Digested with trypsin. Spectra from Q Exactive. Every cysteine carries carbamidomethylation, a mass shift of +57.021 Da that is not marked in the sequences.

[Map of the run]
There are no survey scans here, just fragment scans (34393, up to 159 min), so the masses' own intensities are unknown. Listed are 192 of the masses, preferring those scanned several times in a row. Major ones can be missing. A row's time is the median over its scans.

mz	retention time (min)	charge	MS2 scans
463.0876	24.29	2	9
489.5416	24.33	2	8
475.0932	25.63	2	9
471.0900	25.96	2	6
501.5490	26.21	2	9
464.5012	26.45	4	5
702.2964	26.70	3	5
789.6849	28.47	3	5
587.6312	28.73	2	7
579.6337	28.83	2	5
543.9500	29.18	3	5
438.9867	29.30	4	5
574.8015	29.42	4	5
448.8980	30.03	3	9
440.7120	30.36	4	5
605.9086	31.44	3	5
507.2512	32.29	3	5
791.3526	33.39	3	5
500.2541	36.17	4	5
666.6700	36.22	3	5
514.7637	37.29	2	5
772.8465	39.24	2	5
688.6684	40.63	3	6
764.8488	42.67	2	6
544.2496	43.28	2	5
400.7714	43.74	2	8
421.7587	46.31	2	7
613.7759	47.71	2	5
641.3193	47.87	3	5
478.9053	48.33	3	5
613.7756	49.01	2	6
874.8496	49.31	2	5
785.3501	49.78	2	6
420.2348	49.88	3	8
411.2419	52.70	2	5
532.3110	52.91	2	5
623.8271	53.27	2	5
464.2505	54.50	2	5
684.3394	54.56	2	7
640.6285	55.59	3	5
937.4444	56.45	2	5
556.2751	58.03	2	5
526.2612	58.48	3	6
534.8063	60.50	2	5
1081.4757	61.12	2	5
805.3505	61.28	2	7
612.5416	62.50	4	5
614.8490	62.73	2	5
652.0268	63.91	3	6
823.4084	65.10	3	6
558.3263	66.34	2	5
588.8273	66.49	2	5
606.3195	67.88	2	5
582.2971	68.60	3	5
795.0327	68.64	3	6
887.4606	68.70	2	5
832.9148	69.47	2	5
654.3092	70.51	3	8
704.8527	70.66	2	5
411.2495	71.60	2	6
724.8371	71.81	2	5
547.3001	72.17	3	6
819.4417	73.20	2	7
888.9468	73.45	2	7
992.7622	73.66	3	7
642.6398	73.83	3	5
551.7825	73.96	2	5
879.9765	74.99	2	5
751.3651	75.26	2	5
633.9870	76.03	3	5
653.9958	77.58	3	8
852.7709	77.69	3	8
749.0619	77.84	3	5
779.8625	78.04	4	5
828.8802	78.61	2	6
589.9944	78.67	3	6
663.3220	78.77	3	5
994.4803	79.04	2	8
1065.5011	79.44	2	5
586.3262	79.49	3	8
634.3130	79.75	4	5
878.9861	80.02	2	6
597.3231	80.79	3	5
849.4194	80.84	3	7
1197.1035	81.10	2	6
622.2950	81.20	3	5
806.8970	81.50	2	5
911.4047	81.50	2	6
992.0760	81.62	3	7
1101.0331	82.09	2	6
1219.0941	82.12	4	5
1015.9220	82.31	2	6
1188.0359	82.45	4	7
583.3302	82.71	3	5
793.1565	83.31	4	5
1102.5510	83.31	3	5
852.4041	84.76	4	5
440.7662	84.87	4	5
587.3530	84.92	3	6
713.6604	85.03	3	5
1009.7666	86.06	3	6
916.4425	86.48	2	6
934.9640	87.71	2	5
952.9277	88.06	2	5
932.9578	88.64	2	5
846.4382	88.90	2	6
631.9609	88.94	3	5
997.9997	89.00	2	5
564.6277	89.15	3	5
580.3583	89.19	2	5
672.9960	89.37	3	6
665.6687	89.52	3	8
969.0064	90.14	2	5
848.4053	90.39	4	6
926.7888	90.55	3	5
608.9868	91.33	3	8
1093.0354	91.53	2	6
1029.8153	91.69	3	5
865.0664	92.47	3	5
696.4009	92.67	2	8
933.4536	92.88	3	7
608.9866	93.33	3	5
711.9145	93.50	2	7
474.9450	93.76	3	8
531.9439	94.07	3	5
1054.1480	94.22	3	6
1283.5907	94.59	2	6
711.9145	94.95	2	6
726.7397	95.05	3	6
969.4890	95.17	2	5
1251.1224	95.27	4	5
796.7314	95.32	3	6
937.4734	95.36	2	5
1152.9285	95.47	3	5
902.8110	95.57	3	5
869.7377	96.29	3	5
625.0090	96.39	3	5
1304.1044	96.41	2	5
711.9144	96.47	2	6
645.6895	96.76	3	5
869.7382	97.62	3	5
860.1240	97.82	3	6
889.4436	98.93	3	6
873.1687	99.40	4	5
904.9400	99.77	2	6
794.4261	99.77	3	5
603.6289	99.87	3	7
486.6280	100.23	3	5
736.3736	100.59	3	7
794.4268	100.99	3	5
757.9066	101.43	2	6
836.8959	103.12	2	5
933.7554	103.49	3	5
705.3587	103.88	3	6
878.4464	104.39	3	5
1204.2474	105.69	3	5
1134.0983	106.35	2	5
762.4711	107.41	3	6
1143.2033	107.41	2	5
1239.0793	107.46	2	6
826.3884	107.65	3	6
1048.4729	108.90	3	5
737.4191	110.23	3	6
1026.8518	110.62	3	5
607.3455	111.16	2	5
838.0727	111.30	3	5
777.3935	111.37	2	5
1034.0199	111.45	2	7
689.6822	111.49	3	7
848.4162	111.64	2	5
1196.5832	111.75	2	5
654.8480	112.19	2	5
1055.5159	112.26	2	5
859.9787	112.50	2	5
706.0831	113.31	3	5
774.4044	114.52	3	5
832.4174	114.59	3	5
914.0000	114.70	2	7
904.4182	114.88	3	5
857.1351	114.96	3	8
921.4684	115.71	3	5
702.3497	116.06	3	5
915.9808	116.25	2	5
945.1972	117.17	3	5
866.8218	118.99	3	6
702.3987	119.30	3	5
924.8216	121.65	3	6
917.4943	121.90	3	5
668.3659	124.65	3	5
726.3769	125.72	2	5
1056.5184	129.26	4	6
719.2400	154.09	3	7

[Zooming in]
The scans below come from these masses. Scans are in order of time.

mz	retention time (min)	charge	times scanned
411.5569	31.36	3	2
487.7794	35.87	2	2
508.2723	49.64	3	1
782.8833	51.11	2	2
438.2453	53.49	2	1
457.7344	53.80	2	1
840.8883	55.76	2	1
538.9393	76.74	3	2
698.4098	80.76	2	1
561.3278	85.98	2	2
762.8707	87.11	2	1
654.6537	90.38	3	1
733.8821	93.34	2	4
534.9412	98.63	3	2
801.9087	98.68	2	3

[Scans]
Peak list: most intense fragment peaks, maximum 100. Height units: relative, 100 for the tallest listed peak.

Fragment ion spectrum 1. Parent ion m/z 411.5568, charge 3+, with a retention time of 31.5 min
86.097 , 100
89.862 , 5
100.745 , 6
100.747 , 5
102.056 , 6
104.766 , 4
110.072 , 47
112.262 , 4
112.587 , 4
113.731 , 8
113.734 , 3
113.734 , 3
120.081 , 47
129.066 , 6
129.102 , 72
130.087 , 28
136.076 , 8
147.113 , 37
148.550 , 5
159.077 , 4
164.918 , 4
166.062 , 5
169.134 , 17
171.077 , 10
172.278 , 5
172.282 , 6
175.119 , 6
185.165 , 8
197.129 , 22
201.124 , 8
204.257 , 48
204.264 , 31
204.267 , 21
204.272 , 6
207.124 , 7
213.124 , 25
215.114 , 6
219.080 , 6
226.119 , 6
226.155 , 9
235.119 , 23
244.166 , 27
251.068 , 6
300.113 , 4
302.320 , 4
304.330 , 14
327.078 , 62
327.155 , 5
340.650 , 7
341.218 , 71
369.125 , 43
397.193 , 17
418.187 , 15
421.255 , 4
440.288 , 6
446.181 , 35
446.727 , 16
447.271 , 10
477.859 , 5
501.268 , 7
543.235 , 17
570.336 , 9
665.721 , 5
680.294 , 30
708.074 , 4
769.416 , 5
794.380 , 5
Proposed peptide: CREPHLVPPK, almost certain
Peak identities: 86.097 [Imm-L/I], 102.056 [Imm-E], 110.072 [Imm-H], 129.102 [y1-H2O], 130.087 [y1-NH3], 147.113 [y1], 169.134 [int(VP-CO)], 197.129 [int(VP)], 207.124 [int(PH-CO)], 226.155 [y2-H2O], 235.119 [int(PH)], 244.166 [y2], 300.113 [b2-NH3], 340.650 [b5 2+], 341.218 [y3], 397.193 [b6 2+], 418.187 [a3], 440.288 [y4], 446.181 [b3], 446.727 [b7 2+], 447.271 [int(PHLV)], 543.235 [b4], 680.294 [b5]

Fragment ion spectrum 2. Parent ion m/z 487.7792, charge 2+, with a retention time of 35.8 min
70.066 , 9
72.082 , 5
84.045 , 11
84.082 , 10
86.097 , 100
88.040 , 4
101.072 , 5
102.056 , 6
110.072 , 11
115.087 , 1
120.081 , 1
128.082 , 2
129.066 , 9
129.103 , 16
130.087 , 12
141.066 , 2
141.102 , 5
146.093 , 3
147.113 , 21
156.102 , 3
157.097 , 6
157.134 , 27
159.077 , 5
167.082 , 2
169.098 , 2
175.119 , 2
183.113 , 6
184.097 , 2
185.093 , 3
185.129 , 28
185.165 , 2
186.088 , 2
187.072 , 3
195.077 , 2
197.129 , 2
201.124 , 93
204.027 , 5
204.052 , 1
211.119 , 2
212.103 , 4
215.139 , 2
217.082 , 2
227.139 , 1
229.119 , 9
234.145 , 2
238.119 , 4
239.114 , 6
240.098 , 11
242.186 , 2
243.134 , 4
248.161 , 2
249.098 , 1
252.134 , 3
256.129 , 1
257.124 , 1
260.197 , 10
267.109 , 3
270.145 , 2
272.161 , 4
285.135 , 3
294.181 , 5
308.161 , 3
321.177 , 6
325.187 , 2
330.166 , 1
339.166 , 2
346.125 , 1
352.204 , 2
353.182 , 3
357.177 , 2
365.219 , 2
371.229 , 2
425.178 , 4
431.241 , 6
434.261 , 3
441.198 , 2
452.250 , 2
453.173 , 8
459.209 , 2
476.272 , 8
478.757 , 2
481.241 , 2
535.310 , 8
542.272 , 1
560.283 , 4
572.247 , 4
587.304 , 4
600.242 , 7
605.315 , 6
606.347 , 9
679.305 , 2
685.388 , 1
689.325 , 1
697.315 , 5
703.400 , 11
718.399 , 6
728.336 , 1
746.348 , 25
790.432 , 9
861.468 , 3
Proposed peptide: LASPATISSK, almost certain
Peak identities: 70.066 [Imm-P], 84.082 [Imm-K-NH3], 86.097 [Imm-L/I], 129.103 [y1-H2O], 130.087 [y1-NH3], 147.113 [y1], 157.134 [a2], 185.129 [b2], 234.145 [y2], 238.119 [int(ASP-H2O)], 252.134 [int(PAT-H2O)], 256.129 [int(ASP)], 270.145 [int(PAT)], 272.161 [b3], 321.177 [y3], 352.204 [y7 2+], 357.177 [int(SPAT)], 431.241 [y9 2+], 434.261 [y4], 535.310 [y5], 606.347 [y6], 685.388 [y7-H2O], 703.400 [y7], 790.432 [y8], 861.468 [y9]

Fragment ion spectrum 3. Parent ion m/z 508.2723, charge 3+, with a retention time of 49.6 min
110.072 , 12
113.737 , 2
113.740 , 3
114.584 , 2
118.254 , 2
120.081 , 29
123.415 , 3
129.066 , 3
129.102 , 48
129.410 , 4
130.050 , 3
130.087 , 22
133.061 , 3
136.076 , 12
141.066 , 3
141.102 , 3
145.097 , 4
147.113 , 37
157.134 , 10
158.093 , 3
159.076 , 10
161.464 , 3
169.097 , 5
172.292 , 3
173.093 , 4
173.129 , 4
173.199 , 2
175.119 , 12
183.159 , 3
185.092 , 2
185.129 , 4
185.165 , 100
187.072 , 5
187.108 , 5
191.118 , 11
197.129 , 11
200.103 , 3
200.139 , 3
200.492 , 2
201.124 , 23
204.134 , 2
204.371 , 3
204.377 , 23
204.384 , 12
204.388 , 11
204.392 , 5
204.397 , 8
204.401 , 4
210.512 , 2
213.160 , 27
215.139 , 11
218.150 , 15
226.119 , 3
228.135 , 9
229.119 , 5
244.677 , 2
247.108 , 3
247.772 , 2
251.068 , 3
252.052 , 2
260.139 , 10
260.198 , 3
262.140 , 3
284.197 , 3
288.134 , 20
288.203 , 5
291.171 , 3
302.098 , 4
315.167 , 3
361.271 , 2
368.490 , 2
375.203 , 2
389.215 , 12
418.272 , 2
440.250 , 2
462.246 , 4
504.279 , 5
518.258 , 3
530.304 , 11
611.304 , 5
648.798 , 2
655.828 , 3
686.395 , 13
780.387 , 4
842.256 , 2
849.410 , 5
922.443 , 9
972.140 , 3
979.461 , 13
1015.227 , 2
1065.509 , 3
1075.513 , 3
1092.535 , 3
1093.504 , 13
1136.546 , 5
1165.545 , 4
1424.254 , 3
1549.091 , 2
Proposed peptide: VLAFSRPYAEGNAK, almost certain
Peak identities: 120.081 [Imm-F], 129.102 [y1-H2O], 130.087 [y1-NH3], 136.076 [Imm-Y], 147.113 [y1], 185.165 [a2], 200.139 [y2-H2O], 201.124 [y2-NH3], 213.160 [b2], 218.150 [y2], 284.197 [b3], 315.167 [y3-NH3], 389.215 [y4], 462.246 [int(AFSR)], 518.258 [y5], 611.304 [y11-H2O 2+], 655.828 [y12 2+], 849.410 [y8], 1075.513 [y10-NH3], 1092.535 [y10]

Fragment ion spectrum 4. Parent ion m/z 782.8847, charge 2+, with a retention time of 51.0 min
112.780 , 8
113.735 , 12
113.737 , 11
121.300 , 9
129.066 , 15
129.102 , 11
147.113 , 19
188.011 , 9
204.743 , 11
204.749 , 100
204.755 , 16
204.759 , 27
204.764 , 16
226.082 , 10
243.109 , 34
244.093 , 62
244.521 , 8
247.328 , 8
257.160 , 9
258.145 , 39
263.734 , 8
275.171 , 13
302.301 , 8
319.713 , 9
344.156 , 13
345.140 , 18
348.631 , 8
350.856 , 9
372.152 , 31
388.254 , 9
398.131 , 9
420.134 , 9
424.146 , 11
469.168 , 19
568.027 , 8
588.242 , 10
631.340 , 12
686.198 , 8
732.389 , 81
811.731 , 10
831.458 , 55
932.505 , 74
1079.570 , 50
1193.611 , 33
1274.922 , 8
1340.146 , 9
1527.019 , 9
Proposed peptide: AGNENFTVTDQIQK, almost certain
Peak identities: 129.066 [b2], 129.102 [y1-H2O], 147.113 [y1], 226.082 [b3-NH3], 243.109 [b3], 244.093 [int(NE)], 257.160 [y2-H2O], 258.145 [y2-NH3], 275.171 [y2], 344.156 [a4], 345.140 [int(TDQ)], 372.152 [b4], 388.254 [y3], 469.168 [b5-NH3], 631.340 [y5], 732.389 [y6], 831.458 [y7], 932.505 [y8], 1079.570 [y9], 1193.611 [y10]

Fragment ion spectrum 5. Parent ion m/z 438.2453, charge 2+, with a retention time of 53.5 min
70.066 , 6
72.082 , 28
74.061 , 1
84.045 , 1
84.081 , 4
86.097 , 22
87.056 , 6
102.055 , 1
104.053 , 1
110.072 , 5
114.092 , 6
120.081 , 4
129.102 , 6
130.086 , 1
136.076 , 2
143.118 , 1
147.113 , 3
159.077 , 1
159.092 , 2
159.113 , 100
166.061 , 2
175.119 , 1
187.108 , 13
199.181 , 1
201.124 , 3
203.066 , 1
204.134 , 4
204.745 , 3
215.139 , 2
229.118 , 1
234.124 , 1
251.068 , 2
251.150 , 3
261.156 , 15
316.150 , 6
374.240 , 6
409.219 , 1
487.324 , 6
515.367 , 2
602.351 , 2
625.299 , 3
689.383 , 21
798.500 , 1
Proposed peptide: SVSDLLGGK, almost certain
Peak identities: 72.082 [Imm-V], 84.081 [Imm-K-NH3], 86.097 [Imm-L/I], 129.102 [y1-H2O], 130.086 [y1-NH3], 147.113 [y1], 159.113 [a2], 187.108 [b2], 201.124 [int(DL-CO)], 203.066 [int(SD)], 204.134 [y2], 229.118 [int(DL)], 261.156 [y3], 316.150 [int(SDL)], 374.240 [y4], 487.324 [y5], 602.351 [y6], 689.383 [y7]

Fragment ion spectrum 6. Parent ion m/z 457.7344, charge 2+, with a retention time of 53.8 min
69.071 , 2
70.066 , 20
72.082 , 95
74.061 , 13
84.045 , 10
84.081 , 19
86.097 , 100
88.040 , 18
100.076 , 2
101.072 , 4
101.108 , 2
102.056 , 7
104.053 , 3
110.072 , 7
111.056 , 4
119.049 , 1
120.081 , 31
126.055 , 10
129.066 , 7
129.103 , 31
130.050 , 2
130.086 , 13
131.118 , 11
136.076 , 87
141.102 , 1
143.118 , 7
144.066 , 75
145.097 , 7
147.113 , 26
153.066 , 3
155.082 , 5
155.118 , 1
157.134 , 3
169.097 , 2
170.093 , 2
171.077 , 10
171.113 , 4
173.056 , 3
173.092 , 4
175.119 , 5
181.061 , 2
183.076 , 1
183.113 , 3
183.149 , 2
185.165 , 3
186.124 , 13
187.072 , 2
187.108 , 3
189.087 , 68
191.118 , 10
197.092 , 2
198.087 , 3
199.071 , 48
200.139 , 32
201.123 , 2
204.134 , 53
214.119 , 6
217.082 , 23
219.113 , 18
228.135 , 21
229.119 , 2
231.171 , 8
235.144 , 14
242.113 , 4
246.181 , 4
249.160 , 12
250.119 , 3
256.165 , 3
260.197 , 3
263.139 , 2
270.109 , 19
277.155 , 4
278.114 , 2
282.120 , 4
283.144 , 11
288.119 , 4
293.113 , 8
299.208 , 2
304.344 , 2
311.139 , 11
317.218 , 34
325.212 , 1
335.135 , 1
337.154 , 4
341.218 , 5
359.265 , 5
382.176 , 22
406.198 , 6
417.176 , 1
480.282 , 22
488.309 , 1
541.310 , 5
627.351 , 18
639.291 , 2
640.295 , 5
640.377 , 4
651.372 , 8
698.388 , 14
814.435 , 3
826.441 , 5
Proposed peptide: DTAFYIGK, almost certain
Peak identities: 74.061 [Imm-T], 84.081 [Imm-K-NH3], 86.097 [Imm-L/I], 88.040 [a1], 101.108 [Imm-K], 120.081 [Imm-F], 129.103 [y1-H2O], 130.086 [y1-NH3], 136.076 [Imm-Y], 143.118 [int(IG-CO)], 145.097 [int(TA-CO)], 147.113 [y1], 155.082 [int(TA-H2O)], 171.113 [int(IG)], 173.092 [int(TA)], 186.124 [y2-H2O], 187.108 [y2-NH3], 189.087 [a2], 191.118 [int(AF-CO)], 199.071 [b2-H2O], 204.134 [y2], 217.082 [b2], 219.113 [int(AF)], 249.160 [int(YI-CO)], 270.109 [b3-H2O], 277.155 [int(YI)], 283.144 [int(FY-CO)], 288.119 [b3], 299.208 [y3-H2O], 311.139 [int(FY)], 317.218 [y3], 382.176 [int(AFY)], 417.176 [b4-H2O], 480.282 [y4], 627.351 [y5], 698.388 [y6]

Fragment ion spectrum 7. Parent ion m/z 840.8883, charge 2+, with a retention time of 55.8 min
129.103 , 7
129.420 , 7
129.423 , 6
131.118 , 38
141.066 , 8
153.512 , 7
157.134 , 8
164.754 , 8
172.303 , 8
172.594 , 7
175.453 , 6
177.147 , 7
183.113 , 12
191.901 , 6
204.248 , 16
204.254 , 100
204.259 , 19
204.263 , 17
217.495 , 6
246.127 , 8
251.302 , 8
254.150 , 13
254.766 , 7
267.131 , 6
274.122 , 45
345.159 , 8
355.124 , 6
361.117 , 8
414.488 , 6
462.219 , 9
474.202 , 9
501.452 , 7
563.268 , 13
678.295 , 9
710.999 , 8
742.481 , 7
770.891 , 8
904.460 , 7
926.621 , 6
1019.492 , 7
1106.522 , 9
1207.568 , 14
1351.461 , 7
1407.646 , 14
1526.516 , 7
Proposed peptide: LCAETSDLIDTDAEK, almost certain
Peak identities: 129.103 [y1-H2O], 246.127 [a2], 274.122 [b2], 345.159 [b3], 361.117 [int(CAE)], 462.219 [y4], 474.202 [b4], 563.268 [y5], 678.295 [y6], 904.460 [y8], 1019.492 [y9], 1106.522 [y10], 1207.568 [y11], 1407.646 [y13]

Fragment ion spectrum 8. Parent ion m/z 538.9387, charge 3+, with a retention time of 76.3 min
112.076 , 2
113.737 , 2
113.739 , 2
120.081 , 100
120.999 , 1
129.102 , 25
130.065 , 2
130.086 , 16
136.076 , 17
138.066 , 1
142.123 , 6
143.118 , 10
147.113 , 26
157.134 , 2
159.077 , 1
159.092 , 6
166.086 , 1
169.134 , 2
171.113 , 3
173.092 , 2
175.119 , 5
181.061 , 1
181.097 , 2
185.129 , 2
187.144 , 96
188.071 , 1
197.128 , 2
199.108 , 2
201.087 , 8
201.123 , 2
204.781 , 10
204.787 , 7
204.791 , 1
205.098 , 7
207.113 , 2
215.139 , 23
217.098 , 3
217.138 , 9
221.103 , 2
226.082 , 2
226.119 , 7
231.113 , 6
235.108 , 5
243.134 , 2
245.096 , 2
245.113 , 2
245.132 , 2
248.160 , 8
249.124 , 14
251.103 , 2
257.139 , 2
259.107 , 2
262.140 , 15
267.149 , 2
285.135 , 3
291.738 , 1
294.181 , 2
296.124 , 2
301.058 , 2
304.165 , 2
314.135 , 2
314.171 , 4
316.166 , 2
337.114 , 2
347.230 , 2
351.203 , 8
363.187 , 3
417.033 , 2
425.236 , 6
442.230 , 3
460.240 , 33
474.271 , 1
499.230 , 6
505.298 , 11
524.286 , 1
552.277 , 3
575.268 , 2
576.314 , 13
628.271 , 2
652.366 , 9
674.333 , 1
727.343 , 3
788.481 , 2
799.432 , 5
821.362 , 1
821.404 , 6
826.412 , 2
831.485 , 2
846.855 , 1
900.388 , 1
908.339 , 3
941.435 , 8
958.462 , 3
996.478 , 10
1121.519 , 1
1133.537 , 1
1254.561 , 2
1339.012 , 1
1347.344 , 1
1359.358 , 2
Proposed peptide: TLAEIEHFVDPTDK, almost certain
Peak identities: 120.081 [Imm-F], 129.102 [y1-H2O], 130.086 [y1-NH3], 147.113 [y1], 157.134 [int(LA-CO)], 171.113 [int(PT-CO)], 173.092 [y3-H2O 2+], 181.097 [int(PT-H2O)], 185.129 [int(LA)], 187.144 [a2], 197.128 [b2-H2O], 199.108 [int(PT)], 201.087 [int(AE)], 215.139 [b2], 243.134 [int(EI)], 245.113 [y2-NH3], 257.139 [int(HF-CO)], 262.140 [y2], 285.135 [int(HF)], 296.124 [int(DPT-H2O)], 314.135 [int(DPT)], 314.171 [int(LAE)], 363.187 [y3], 442.230 [y4-H2O], 460.240 [y4], 499.230 [int(HFVD)], 575.268 [y5], 674.333 [y6], 821.404 [y7], 941.435 [y8-NH3], 958.462 [y8]

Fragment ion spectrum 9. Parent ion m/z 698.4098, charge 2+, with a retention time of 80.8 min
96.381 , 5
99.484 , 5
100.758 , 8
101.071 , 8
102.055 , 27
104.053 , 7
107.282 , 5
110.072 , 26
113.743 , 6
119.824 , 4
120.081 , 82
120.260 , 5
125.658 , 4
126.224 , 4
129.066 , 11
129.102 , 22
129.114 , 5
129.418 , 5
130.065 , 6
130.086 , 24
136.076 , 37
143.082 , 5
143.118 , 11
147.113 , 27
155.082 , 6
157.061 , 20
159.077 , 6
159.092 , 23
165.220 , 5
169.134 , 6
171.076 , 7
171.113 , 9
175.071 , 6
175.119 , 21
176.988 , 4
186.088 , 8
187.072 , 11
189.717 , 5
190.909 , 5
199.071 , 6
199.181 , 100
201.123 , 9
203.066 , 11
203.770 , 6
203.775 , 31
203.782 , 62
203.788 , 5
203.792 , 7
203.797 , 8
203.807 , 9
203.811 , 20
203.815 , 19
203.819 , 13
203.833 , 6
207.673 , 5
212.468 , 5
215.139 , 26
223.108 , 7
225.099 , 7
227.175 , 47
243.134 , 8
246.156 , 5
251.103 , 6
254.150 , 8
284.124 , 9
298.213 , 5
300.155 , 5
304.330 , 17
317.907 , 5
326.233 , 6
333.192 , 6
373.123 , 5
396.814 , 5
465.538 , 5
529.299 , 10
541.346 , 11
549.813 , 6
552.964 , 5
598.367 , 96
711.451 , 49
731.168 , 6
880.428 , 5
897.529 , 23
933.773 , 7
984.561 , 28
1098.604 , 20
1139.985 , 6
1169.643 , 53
Proposed peptide: LIANSWLGPVVAR, almost certain
Peak identities: 129.114 [Imm-R], 159.092 [Imm-W], 175.119 [y1], 199.181 [a2], 227.175 [b2], 246.156 [y2], 254.150 [int(GPV)], 298.213 [b3], 541.346 [y5], 598.367 [y6], 711.451 [y7], 897.529 [y8], 984.561 [y9], 1098.604 [y10], 1169.643 [y11]

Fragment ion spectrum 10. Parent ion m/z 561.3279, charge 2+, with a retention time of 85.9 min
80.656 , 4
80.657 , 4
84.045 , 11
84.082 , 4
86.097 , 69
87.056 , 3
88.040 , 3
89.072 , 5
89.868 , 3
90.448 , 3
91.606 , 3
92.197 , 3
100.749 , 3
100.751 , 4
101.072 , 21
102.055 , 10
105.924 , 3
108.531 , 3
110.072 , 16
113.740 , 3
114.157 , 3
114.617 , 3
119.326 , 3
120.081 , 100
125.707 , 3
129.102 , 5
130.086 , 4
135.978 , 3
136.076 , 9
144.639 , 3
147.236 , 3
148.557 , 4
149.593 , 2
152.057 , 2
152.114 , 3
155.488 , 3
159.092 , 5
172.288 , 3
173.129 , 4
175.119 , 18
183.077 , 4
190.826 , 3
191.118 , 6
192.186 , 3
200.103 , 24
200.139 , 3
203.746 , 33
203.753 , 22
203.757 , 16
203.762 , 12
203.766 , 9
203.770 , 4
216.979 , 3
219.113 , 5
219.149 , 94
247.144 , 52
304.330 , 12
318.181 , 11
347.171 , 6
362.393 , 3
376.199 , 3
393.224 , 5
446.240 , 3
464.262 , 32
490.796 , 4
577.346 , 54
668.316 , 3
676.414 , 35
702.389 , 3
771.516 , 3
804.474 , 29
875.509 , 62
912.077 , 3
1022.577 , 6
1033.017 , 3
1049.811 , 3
Proposed peptide: VFAQVLAAFR, almost certain
Peak identities: 84.045 [Imm-Q-NH3], 86.097 [Imm-L/I], 101.072 [Imm-Q], 120.081 [Imm-F], 175.119 [y1], 191.118 [int(FA-CO)], 200.103 [int(AQ)], 219.113 [int(FA)], 219.149 [a2], 247.144 [b2], 318.181 [b3], 347.171 [int(FAQ)], 376.199 [y3-NH3], 393.224 [y3], 446.240 [b4], 464.262 [y4], 577.346 [y5], 676.414 [y6], 804.474 [y7], 875.509 [y8], 1022.577 [y9]

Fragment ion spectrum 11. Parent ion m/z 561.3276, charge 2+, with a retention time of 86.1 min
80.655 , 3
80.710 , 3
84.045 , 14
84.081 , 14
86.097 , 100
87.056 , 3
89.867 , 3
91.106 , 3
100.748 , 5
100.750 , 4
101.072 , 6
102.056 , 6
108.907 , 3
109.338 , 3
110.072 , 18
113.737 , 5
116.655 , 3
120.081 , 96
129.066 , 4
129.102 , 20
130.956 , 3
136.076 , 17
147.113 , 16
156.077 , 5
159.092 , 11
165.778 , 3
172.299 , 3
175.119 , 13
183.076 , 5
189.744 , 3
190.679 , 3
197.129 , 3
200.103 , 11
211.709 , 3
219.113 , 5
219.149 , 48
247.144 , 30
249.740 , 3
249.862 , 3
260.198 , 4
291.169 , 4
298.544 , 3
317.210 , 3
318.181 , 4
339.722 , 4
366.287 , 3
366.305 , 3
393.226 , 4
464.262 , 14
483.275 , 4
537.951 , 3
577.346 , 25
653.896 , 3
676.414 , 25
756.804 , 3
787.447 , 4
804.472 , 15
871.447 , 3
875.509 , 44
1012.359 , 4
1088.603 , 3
The same precursor as scan 10 and at about the same time. The peaks in common include scan 10's b3, y1, y3, y4, y5, y6, y7 and y8.
Proposed peptide: VFAQVLAAFR, almost certain
Peak identities: 84.045 [Imm-Q-NH3], 86.097 [Imm-L/I], 101.072 [Imm-Q], 120.081 [Imm-F], 175.119 [y1], 200.103 [int(AQ)], 219.113 [int(FA)], 219.149 [a2], 247.144 [b2], 318.181 [b3], 393.226 [y3], 464.262 [y4], 577.346 [y5], 676.414 [y6], 787.447 [y7-NH3], 804.472 [y7], 875.509 [y8]

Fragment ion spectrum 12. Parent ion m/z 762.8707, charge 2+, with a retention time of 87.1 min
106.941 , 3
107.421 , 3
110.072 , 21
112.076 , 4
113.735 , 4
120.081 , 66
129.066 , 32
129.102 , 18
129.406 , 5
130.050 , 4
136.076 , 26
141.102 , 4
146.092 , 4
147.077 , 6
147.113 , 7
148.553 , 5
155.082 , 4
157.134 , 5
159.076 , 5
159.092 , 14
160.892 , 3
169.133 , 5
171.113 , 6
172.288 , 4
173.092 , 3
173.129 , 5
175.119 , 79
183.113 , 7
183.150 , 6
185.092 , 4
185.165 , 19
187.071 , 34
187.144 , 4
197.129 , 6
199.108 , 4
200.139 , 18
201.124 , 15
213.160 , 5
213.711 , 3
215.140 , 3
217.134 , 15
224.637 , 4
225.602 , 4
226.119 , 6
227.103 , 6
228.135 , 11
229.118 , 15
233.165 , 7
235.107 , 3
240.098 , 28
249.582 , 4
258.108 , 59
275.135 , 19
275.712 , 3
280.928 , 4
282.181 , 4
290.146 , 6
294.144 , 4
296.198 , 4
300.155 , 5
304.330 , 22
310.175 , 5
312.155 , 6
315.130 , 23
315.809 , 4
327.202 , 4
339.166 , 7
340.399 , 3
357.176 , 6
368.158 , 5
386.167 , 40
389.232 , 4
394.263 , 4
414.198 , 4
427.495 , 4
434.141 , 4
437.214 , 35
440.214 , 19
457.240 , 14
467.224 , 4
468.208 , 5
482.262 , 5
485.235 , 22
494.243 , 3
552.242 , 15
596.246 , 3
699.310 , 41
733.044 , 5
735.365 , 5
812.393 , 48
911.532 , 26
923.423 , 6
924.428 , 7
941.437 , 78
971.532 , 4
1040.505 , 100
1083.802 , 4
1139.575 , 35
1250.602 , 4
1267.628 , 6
Proposed peptide: AGEQVVEIFDFDR, almost certain
Peak identities: 120.081 [Imm-F], 129.066 [b2], 159.076 [int(GE-CO)], 175.119 [y1], 187.071 [int(GE)], 200.139 [int(QV-CO)], 201.124 [int(VE-CO)], 228.135 [int(QV)], 229.118 [int(VE)], 240.098 [b3-H2O], 258.108 [b3], 290.146 [y2], 315.130 [int(GEQ)], 327.202 [int(QVV)], 339.166 [int(EQV-H2O)], 357.176 [int(EQV)], 368.158 [b4-H2O], 386.167 [b4], 414.198 [int(GEQV)], 437.214 [y3], 457.240 [a5], 467.224 [b5-H2O], 468.208 [b5-NH3], 485.235 [b5], 552.242 [y4], 699.310 [y5], 812.393 [y6], 923.423 [y7-H2O], 941.437 [y7], 1040.505 [y8], 1139.575 [y9], 1250.602 [y10-NH3], 1267.628 [y10]

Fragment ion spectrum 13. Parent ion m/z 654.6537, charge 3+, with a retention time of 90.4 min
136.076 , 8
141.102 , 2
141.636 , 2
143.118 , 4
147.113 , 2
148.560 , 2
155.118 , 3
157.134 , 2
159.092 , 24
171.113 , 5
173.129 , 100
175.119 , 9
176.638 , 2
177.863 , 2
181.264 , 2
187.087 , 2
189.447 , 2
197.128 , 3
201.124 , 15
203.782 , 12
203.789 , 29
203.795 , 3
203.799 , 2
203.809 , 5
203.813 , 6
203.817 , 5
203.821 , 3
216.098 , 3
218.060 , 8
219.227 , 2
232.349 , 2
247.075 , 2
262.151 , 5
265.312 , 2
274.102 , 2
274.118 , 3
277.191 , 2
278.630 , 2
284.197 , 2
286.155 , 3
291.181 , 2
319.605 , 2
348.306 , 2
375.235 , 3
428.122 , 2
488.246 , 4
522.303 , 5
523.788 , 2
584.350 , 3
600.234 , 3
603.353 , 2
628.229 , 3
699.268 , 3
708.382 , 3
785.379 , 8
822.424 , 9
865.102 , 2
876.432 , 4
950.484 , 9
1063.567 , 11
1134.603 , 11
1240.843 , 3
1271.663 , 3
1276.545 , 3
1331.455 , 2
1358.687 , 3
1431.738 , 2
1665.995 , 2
Proposed peptide: TVGCWSHALQNWFISR, almost certain
Peak identities: 159.092 [Imm-W], 173.129 [a2], 175.119 [y1], 201.124 [b2], 218.060 [int(GC)], 262.151 [y2], 274.118 [int(WS)], 375.235 [y3], 522.303 [y4], 708.382 [y5], 822.424 [y6], 950.484 [y7], 1063.567 [y8], 1134.603 [y9], 1271.663 [y10], 1358.687 [y11]

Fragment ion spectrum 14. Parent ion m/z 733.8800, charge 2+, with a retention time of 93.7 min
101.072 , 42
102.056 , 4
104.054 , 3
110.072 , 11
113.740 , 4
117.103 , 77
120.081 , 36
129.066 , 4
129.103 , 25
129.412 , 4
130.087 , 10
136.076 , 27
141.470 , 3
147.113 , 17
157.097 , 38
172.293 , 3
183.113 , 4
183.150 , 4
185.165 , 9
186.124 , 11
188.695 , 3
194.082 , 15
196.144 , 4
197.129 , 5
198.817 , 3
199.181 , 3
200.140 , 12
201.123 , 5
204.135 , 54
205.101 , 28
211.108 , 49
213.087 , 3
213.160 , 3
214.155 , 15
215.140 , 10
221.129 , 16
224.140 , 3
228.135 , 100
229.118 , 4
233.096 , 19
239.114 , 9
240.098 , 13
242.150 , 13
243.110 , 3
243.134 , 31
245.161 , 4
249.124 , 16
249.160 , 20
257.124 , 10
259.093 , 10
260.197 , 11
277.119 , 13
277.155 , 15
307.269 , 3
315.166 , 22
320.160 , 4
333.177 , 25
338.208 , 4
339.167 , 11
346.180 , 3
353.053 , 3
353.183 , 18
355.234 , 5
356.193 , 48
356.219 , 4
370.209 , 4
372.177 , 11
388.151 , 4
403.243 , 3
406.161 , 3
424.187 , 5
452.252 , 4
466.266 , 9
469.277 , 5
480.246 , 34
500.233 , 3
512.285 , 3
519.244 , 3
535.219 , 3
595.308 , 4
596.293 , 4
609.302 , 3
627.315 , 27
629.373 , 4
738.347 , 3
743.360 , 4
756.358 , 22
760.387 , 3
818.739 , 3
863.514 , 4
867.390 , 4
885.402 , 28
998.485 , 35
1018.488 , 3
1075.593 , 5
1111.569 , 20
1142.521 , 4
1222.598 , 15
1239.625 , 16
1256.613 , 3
Proposed peptide: no reliable match

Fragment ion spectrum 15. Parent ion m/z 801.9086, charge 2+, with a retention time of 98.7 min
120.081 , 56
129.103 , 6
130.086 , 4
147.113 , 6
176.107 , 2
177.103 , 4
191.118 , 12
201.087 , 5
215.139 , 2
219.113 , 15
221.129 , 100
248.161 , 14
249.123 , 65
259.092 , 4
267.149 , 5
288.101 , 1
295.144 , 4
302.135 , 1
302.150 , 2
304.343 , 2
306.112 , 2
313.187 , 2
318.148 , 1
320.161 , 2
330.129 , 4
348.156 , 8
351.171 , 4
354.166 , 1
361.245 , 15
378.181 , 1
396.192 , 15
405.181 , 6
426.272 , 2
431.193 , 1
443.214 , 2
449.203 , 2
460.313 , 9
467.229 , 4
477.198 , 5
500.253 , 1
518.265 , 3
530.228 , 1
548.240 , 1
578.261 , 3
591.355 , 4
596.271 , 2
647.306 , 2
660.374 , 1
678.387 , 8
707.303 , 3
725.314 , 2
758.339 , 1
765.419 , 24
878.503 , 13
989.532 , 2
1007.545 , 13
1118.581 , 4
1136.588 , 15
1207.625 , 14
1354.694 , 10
Proposed peptide: TFFAEEISSMVLTK, almost certain
Peak identities: 120.081 [Imm-F], 129.103 [y1-H2O], 130.086 [y1-NH3], 147.113 [y1], 191.118 [int(FA-CO)], 201.087 [int(AE)], 215.139 [int(LT)], 219.113 [int(FA)], 221.129 [a2], 248.161 [y2], 249.123 [b2], 259.092 [int(EE)], 267.149 [int(FF-CO)], 288.101 [int(SSM-H2O)], 295.144 [int(FF)], 306.112 [int(SSM)], 318.148 [int(SMV)], 330.129 [int(AEE)], 348.156 [int(FAE)], 361.245 [y3], 378.181 [b3-H2O], 396.192 [b3], 405.181 [int(SSMV)], 443.214 [int(AEEI)], 460.313 [y4], 467.229 [b4], 477.198 [int(FAEE)], 578.261 [b5-H2O], 591.355 [y5], 596.271 [b5], 660.374 [y6-H2O], 678.387 [y6], 707.303 [b6-H2O], 725.314 [b6], 765.419 [y7], 878.503 [y8], 989.532 [y9-H2O], 1007.545 [y9], 1118.581 [y10-H2O], 1136.588 [y10], 1207.625 [y11], 1354.694 [y12]

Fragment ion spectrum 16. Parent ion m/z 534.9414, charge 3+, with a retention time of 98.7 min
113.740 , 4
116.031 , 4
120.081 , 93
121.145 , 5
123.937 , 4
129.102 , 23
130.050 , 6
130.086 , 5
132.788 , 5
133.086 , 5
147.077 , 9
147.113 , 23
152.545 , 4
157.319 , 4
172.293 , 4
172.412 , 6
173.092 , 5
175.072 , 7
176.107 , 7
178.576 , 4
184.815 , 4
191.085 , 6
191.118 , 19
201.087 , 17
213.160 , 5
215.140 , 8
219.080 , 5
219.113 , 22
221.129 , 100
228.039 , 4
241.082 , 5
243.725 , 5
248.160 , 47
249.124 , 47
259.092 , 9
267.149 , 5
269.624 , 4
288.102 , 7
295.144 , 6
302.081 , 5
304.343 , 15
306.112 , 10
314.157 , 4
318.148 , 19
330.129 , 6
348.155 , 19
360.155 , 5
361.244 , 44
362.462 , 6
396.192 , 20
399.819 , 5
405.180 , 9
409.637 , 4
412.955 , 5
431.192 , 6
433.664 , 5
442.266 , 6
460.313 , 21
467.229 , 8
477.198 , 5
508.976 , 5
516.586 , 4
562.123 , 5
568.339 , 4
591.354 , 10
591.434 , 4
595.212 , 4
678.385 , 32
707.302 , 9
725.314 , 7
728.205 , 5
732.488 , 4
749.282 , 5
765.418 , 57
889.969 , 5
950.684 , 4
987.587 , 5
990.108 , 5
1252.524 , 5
Same neutral mass as scan 15, in a different charge state and at about the same time. The peaks in common include scan 15's b6, y1, y2, y3, y4, y5, y6 and y7.
Proposed peptide: TFFAEEISSMVLTK, almost certain
Peak identities: 120.081 [Imm-F], 129.102 [y1-H2O], 130.086 [y1-NH3], 147.077 [int(SS-CO)], 147.113 [y1], 173.092 [int(AE-CO)], 175.072 [int(SS)], 191.085 [int(SM-CO)], 191.118 [int(FA-CO)], 201.087 [int(AE)], 213.160 [int(VL)], 215.140 [int(LT)], 219.080 [int(SM)], 219.113 [int(FA)], 221.129 [a2], 241.082 [int(EE-H2O)], 248.160 [y2], 249.124 [b2], 259.092 [int(EE)], 267.149 [int(FF-CO)], 288.102 [int(SSM-H2O)], 295.144 [int(FF)], 306.112 [int(SSM)], 318.148 [int(SMV)], 330.129 [int(AEE)], 348.155 [int(FAE)], 361.244 [y3], 396.192 [b3], 405.180 [int(SSMV)], 460.313 [y4], 467.229 [b4], 477.198 [int(FAEE)], 591.354 [y5], 678.385 [y6], 707.302 [b6-H2O], 725.314 [b6], 765.418 [y7]

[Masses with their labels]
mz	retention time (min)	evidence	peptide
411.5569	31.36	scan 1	CREPHLVPPK
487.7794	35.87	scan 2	LASPATISSK
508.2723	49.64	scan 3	VLAFSRPYAEGNAK
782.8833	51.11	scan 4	AGNENFTVTDQIQK
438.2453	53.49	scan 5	SVSDLLGGK
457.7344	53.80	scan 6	DTAFYIGK
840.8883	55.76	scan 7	LCAETSDLIDTDAEK
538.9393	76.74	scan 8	TLAEIEHFVDPTDK
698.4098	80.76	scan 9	LIANSWLGPVVAR
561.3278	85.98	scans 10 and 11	VFAQVLAAFR
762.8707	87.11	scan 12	AGEQVVEIFDFDR
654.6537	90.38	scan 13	TVGCWSHALQNWFISR
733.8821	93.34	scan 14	unknown
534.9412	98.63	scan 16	TFFAEEISSMVLTK
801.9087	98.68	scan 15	TFFAEEISSMVLTK